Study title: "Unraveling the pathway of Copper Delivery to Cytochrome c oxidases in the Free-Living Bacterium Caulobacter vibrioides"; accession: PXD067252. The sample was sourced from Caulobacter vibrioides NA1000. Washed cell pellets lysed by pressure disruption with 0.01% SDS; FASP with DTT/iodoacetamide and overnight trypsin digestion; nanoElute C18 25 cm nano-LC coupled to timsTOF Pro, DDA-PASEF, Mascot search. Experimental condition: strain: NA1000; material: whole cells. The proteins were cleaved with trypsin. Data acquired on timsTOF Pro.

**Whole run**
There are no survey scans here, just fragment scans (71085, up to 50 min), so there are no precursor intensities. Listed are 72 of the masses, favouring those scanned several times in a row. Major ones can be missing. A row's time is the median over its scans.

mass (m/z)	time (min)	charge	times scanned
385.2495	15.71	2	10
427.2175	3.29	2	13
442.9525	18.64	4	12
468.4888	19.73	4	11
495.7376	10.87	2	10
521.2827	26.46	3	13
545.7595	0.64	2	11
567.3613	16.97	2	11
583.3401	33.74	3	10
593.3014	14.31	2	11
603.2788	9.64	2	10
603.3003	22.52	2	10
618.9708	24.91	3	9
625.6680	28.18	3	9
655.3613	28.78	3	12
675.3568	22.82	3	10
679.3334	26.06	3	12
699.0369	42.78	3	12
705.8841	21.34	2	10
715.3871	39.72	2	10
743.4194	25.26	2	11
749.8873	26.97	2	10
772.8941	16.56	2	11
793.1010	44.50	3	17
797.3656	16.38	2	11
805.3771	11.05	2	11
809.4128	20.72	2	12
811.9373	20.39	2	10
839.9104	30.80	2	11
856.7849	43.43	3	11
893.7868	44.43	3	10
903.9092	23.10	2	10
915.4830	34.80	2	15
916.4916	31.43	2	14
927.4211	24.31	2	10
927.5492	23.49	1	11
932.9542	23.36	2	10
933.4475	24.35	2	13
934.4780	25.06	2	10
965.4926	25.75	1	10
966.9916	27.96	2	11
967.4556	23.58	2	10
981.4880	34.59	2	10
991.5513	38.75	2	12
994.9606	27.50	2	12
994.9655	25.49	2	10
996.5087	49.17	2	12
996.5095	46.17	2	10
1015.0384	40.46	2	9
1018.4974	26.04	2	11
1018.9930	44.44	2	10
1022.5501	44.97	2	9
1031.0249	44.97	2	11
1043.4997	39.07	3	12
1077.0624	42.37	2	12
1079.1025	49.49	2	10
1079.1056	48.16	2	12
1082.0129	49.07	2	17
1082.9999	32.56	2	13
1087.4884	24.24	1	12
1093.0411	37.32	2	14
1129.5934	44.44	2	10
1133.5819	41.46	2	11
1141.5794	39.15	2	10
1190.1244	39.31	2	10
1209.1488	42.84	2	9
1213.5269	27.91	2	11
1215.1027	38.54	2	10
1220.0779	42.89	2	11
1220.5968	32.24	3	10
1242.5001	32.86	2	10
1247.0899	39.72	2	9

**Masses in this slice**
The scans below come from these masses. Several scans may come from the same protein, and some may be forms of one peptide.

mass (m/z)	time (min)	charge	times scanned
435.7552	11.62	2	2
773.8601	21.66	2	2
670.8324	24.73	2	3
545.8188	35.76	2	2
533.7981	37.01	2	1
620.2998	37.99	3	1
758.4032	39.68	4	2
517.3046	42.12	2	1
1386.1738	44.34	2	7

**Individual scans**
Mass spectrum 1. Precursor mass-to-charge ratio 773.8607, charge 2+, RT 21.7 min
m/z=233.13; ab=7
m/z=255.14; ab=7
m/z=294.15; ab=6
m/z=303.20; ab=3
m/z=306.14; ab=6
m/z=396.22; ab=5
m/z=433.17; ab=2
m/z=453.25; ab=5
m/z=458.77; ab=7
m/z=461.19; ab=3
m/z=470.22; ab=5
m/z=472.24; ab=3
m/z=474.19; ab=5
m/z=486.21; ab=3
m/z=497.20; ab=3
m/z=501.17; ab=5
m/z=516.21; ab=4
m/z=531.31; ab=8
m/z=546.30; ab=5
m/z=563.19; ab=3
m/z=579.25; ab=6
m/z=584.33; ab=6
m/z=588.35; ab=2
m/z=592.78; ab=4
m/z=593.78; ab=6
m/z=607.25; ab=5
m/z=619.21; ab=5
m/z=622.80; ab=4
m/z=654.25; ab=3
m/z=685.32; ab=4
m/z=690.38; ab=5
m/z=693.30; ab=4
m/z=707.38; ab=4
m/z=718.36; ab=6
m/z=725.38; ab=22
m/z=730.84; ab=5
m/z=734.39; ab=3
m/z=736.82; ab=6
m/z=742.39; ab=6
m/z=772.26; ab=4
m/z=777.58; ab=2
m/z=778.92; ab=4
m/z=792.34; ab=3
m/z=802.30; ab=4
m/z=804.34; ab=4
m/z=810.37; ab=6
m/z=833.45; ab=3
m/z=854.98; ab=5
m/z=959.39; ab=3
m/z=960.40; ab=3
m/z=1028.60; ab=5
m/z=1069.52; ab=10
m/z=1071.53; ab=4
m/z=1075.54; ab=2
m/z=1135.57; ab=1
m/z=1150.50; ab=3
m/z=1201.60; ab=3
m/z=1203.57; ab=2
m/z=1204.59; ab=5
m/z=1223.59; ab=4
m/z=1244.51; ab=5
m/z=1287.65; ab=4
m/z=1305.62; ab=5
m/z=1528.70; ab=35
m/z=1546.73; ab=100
Peak annotations: none made
Putative peptide: unidentified

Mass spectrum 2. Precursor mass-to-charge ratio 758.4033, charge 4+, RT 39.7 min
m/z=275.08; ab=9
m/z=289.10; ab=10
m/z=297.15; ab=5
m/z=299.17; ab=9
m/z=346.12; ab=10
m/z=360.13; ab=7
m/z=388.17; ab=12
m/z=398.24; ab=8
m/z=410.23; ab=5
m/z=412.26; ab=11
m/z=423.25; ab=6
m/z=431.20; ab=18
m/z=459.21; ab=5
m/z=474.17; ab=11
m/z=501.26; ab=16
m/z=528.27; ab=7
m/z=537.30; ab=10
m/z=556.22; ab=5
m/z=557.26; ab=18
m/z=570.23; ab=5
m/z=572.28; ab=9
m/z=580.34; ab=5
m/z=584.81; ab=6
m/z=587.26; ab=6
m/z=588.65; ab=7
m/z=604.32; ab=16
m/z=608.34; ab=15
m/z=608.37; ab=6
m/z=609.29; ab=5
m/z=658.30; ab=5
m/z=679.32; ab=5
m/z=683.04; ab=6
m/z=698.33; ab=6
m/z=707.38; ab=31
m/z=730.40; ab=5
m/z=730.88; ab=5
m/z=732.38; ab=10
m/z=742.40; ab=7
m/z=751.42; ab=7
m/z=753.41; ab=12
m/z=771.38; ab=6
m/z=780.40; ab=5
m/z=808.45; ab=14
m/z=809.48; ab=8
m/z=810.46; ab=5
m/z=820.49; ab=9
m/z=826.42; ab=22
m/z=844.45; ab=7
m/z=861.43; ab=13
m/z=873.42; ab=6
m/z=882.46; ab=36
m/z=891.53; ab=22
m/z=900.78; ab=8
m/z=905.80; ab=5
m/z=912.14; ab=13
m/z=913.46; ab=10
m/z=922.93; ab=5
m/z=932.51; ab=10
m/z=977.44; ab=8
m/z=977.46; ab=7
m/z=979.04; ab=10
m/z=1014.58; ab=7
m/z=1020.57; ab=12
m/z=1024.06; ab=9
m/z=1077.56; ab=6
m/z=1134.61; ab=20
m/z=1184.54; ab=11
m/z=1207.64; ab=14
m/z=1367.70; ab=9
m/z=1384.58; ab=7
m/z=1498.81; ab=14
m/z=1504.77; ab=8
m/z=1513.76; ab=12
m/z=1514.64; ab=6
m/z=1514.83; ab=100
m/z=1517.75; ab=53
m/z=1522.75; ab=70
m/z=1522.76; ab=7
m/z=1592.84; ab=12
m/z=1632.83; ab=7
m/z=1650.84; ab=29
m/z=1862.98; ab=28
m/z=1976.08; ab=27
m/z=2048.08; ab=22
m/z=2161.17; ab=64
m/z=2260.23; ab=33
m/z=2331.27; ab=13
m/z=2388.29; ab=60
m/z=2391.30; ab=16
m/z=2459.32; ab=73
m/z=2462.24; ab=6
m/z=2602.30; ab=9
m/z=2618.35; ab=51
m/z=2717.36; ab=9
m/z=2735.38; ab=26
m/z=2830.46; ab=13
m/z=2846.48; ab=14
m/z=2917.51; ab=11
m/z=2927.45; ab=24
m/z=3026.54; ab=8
Peak annotations: 604.32 -> y5+, 732.38 -> y7+ +GA, 861.43 -> y8+ +E, 557.26 -> y10++ +HD, 1184.54 -> y11+ +A, 1522.75 -> y15+, 1650.84 -> y16+ +K, 882.46 -> y17++ +L, 588.65 -> y17+++, 1862.98 -> y18+ +V, 1976.08 -> y19+ +L, 1024.06 -> y20++ +A, 683.04 -> y20+++, 2161.17 -> y21+ +N, 2260.23 -> y22+ +V, 2331.27 -> y23+ +A, 2388.29 -> y24+ +G, 2459.32 -> y25+ +A, 2846.48 -> y28+ +LNC(+57.02), 2917.51 -> y29+ +A, 412.26 -> b4+, 572.28 -> b5+ +C(+57.02), 771.38 -> b8+ +AGA, 1632.83 -> y16-H2O+, 2602.30 -> y26-NH3+, 289.10 -> int. C(+57.02)AG, 299.17 -> int. ALN, 346.12 -> int. NC(+57.02)A, 360.13 -> int. C(+57.02)AGA, 398.24 -> int. VNAL
Putative peptide: LALNC(+57.02)AGAVNALVLKPAGIAHDEGAAQVMR
Certainty: 99%

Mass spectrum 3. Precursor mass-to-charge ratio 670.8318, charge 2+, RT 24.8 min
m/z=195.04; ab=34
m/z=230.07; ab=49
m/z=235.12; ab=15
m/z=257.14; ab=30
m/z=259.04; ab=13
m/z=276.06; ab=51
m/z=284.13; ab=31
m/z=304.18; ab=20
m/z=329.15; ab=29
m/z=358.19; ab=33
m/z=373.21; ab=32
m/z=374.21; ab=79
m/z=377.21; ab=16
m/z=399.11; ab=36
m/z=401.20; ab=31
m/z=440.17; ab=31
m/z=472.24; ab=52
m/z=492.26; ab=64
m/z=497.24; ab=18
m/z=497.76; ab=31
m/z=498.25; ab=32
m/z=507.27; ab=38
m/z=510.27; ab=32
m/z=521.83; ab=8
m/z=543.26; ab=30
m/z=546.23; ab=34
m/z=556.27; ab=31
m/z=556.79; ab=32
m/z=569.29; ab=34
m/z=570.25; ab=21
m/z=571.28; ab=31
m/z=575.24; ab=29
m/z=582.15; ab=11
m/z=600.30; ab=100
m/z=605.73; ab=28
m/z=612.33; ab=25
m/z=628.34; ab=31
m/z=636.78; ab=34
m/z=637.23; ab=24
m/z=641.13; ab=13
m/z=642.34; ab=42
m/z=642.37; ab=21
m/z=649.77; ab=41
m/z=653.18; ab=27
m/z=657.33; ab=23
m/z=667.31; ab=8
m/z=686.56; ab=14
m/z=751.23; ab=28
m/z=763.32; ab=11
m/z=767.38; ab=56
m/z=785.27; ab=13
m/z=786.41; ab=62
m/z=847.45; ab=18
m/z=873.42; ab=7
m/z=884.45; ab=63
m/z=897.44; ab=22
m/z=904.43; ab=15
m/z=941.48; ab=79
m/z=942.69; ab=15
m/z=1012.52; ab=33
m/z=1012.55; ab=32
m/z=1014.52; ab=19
Peak annotations: 373.21 -> y3+ +PEK, 510.27 -> y4+ +H, 657.33 -> y5+ +F, 941.48 -> y8+ +GVQ, 1012.52 -> y9+ +A, 230.07 -> b2+ +DN, 329.15 -> b3+ +V, 556.27 -> b6+ +AGV, 492.26 -> y4-H2O+, 767.38 -> y6-H2O+, 497.76 -> y9-H2O++, 498.25 -> y9-NH3++, 440.17 -> b5-NH3+, 667.31 -> b7-NH3+
Putative peptide: DNVAGVQFHPEK
Certainty: 99%

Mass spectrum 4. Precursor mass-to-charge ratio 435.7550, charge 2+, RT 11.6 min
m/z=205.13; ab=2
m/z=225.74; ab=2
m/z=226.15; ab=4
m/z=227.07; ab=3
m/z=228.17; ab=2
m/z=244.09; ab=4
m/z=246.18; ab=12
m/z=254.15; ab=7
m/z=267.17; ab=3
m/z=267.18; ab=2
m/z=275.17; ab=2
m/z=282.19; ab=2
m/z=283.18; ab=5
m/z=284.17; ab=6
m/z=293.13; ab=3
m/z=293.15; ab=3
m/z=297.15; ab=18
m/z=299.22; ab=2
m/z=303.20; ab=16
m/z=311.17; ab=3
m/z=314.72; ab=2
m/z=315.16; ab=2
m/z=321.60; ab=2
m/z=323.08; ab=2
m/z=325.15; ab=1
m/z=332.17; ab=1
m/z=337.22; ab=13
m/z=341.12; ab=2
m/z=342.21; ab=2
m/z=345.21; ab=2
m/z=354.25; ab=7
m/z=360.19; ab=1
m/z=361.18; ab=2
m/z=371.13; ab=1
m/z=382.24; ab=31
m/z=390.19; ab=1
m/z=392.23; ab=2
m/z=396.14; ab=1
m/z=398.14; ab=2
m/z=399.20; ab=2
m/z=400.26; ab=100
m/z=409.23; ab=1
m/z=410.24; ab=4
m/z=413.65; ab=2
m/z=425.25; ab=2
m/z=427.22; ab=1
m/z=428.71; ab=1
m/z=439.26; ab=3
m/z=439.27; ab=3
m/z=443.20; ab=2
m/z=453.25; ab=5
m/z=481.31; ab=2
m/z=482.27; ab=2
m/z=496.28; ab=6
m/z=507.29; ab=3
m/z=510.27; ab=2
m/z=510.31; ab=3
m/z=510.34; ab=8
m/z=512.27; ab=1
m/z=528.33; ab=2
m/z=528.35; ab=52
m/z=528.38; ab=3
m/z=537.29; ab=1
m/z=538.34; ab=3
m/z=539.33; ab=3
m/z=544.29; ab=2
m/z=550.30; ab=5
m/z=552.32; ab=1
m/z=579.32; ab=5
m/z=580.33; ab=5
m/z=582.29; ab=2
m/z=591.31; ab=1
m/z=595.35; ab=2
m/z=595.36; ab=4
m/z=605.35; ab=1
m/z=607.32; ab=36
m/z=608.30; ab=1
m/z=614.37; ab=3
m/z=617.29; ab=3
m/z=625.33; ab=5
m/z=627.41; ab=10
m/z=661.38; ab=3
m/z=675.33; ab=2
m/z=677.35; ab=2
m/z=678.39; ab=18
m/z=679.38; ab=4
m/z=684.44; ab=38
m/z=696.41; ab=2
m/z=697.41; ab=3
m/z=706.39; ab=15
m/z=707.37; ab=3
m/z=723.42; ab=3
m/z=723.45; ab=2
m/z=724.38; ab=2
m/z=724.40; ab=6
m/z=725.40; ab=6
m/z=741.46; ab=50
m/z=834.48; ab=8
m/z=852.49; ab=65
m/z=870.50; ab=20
Peak annotations: 246.18 -> y2+ +VK, 303.20 -> y3+ +G, 400.26 -> y4+ +P, 528.35 -> y5+ +K, 627.41 -> y6+ +V, 684.44 -> y7+ +G, 741.46 -> y8+ +G, 244.09 -> b3+ +EGG, 625.33 -> b7+, 724.40 -> b8+ +V, 228.17 -> y2-H2O+, 325.15 -> b4-H2O+, 453.25 -> b5-H2O+, 550.30 -> b6-H2O+, 607.32 -> b7-H2O+, 608.30 -> b7-NH3+, 706.39 -> b8-H2O+, 707.37 -> b8-NH3+, 870.50 -> precursor+, 283.18 -> int. KPG, 342.21 -> int. GGVK
Putative peptide: EGGVKPGVK
Certainty: 99%

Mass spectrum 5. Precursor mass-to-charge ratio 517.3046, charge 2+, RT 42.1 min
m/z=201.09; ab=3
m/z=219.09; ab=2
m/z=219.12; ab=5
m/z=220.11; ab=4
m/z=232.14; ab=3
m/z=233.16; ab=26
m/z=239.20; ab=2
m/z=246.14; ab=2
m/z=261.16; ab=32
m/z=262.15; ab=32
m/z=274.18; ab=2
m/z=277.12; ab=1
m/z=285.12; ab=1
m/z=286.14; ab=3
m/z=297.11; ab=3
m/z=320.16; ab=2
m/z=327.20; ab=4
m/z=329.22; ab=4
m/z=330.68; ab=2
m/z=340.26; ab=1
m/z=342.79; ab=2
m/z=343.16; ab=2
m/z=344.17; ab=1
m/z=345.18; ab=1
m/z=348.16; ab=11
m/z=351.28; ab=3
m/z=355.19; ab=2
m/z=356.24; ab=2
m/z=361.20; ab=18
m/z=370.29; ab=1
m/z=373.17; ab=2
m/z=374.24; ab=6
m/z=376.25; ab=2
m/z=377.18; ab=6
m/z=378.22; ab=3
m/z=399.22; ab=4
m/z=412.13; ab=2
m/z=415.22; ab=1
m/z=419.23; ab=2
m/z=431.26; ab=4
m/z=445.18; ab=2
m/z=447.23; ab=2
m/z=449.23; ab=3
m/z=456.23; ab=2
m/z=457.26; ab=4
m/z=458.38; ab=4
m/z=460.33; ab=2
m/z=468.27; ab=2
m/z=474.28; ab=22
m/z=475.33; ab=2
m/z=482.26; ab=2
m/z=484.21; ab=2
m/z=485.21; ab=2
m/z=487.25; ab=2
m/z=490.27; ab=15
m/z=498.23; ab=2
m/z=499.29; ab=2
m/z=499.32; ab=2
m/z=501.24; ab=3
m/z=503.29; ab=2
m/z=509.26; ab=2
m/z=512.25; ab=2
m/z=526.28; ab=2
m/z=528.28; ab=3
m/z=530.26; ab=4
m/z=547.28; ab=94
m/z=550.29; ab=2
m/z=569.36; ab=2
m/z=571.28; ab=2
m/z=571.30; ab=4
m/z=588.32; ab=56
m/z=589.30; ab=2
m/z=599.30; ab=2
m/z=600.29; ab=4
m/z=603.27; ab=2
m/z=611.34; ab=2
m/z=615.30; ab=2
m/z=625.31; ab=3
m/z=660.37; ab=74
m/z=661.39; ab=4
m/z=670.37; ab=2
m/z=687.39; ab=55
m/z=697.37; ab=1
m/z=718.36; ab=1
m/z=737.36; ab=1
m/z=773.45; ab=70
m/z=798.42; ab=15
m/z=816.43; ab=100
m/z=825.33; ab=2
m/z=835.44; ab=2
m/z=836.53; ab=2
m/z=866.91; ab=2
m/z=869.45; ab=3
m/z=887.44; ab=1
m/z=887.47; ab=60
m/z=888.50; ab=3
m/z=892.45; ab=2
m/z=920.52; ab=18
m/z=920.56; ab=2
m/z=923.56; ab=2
Peak annotations: 262.15 -> y2+ +SR, 377.18 -> y3+ +D, 490.27 -> y4+ +I, 547.28 -> y5+ +G, 660.37 -> y6+ +L, 330.68 -> y6++, 773.45 -> y7+ +L, 920.52 -> y8+ +F, 261.16 -> b2+ +LF, 374.24 -> b3+ +L, 530.26 -> y5-NH3+, 378.22 -> y7-H2O++, 356.24 -> b3-H2O+, 233.16 -> a2+, 286.14 -> int. GID, 399.22 -> int. LGID, 431.26 -> int. FLLG
Putative peptide: LFLLGIDSR
Certainty: 99%

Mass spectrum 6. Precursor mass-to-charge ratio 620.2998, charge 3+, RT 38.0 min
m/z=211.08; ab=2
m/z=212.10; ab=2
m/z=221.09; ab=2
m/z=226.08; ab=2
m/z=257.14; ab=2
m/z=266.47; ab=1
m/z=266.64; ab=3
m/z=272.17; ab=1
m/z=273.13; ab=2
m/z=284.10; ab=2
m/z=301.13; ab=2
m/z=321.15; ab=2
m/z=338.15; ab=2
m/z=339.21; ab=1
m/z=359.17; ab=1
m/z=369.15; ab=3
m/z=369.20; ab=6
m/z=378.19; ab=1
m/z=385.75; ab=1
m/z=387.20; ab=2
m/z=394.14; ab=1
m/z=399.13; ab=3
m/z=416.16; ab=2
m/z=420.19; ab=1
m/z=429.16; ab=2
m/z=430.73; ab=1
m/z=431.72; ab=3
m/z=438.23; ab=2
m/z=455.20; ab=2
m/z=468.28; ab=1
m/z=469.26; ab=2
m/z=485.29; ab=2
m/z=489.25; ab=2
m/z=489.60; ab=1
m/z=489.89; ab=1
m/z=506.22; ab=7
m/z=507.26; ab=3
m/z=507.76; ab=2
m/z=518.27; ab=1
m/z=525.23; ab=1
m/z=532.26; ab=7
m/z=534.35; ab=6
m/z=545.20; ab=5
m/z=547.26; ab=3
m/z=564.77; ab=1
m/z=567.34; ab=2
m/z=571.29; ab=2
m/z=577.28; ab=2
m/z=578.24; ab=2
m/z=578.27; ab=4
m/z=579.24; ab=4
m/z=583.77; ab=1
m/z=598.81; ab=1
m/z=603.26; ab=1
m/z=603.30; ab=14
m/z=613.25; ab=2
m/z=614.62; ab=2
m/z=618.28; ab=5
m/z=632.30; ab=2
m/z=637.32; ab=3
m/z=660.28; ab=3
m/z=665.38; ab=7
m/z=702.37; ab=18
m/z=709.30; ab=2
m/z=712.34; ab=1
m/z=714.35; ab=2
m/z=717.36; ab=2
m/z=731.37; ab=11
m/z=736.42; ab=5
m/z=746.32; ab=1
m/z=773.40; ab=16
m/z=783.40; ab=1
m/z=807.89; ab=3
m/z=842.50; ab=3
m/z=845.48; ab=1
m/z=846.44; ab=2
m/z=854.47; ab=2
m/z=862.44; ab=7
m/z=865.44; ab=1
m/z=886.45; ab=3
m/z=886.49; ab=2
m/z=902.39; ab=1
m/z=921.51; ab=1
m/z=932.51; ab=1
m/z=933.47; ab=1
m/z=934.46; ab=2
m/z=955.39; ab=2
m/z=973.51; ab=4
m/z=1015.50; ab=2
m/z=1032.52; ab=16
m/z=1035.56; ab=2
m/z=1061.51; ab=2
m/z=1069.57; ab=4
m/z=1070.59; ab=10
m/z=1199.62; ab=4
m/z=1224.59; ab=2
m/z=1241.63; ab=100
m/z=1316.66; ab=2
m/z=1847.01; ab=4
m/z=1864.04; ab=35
Peak annotations: 369.20 -> y3+ +GHR, 532.26 -> y4+ +Y, 266.64 -> y4++, 603.30 -> y5+ +A, 702.37 -> y6+ +V, 773.40 -> y7+ +A, 387.20 -> y7++, 886.49 -> y8+ +I, 973.51 -> y9+ +S, 1070.59 -> y10+ +P, 1199.62 -> y11+ +E, 807.89 -> y14++ +NWD, 359.17 -> b3+ +MLN, 660.28 -> b5+ +WD, 955.39 -> b8-H2O+, 614.62 -> precursor-NH3+++, 429.16 -> int. DEPS, 468.28 -> int. PSIAV
Putative peptide: MLNWDEPSIAVAYGHR
Certainty: 99%

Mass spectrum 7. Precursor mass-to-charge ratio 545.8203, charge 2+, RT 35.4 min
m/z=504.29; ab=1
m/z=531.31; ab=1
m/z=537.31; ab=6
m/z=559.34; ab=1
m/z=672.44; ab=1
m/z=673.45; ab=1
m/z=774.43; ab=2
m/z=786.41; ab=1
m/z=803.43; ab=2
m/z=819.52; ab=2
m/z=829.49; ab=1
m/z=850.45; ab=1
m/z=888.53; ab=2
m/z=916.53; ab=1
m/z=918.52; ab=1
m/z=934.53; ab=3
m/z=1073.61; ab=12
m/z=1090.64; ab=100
Peak annotations: 672.44 -> y6+, 819.52 -> y7+ +F, 934.53 -> y8+ +D, 803.43 -> b7+, 916.53 -> b8+ +L, 786.41 -> b7-NH3+, 888.53 -> a8+, 537.31 -> precursor-NH3++, 1090.64 -> precursor+
Putative peptide: RDFLISALR
Certainty: 90%

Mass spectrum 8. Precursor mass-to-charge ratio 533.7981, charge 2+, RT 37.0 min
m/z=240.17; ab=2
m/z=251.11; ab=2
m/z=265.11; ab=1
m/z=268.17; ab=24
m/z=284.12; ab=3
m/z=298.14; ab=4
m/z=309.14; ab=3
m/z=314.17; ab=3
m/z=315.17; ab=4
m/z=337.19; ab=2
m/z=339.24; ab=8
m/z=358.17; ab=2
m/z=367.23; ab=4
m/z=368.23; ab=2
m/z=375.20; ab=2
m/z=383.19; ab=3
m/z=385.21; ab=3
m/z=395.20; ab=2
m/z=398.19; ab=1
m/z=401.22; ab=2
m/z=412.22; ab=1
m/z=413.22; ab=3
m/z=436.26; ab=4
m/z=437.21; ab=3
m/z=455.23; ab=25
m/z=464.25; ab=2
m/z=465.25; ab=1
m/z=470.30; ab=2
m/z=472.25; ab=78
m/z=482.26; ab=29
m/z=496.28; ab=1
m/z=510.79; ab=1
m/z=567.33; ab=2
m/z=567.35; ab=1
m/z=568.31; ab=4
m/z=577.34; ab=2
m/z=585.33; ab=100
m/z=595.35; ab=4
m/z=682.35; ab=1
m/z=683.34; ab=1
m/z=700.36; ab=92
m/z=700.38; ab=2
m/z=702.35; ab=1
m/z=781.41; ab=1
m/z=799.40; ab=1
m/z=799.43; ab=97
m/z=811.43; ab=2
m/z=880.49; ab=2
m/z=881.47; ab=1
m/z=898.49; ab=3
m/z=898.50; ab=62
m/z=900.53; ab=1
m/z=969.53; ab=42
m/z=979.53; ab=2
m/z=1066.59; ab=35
Peak annotations: 375.20 -> y3+ +AER, 472.25 -> y4+ +P, 585.33 -> y5+ +I, 700.36 -> y6+ +D, 799.43 -> y7+ +V, 898.50 -> y8+ +V, 969.53 -> y9+ +A, 268.17 -> b3+ +PAV, 367.23 -> b4+ +V, 482.26 -> b5+ +D, 595.35 -> b6+ +I, 358.17 -> y3-NH3+, 455.23 -> y4-NH3+, 568.31 -> y5-NH3+, 682.35 -> y6-H2O+, 880.49 -> y8-H2O+, 881.47 -> y8-NH3+, 464.25 -> b5-H2O+, 577.34 -> b6-H2O+, 240.17 -> a3+, 567.35 -> a6+, 1066.59 -> precursor+, 385.21 -> int. AVVD
Putative peptide: PAVVDIPAER
Certainty: 99%

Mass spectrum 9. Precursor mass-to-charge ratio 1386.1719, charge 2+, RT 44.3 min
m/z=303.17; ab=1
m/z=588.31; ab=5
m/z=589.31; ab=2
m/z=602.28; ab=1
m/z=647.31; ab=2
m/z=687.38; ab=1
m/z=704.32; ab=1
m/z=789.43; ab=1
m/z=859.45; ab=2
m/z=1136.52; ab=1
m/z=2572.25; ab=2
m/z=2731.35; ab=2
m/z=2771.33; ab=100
Peak annotations: 303.17 -> y3+ +GAR, 588.31 -> y6+ +AVD, 687.38 -> y7+ +V, 859.45 -> y9+ +AT, 647.31 -> b6+, 704.32 -> b7+ +G, 2771.33 -> precursor+
Putative peptide: AEGELFGPSAWDDQPIQAATVAVDGAR
Certainty: 60%
Could also be: something unlisted (prob. 40%)

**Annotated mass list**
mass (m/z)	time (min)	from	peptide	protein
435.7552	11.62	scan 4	EGGVKPGVK	Cytosine-specific methyltransferase (A0A0H3C5I3)
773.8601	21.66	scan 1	unknown	-
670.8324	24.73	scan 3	DNVAGVQFHPEK	hisH
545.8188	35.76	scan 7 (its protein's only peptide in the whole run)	RDFLISALR	Conserved hypothetical membrane protein (A0A0H3CDL6) (rests on one peptide)
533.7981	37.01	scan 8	PAVVDIPAER	CC_0261
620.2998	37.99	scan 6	MLNWDEPSIAVAYGHR	Cytosine-specific methyltransferase (A0A0H3C5I3)
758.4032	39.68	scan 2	LALNC(+57.02)AGAVNALVLKPAGIAHDEGAAQVMR	CC_0261
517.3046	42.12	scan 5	LFLLGIDSR	Cytosine-specific methyltransferase (A0A0H3C5I3)
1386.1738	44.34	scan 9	AEGELFGPSAWDDQPIQAATVAVDGAR (uncertain)	Inosine-uridine nucleoside N-ribohydrolase (A0A0H3CBA8), if the peptide is right

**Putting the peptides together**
- Scans 2 and 8: 2 peptides of 2-dehydropantoate 2-reductase (CC_0261, Q9ABG6). These scans cover residues 117-126 and 176-205 of its 290 residues.
- Scans 4, 5 and 6: 3 peptides of Cytosine-specific methyltransferase (CCNA_01085, A0A0H3C5I3). These scans cover residues 169-177, 238-246 and 252-267 of its 335 residues.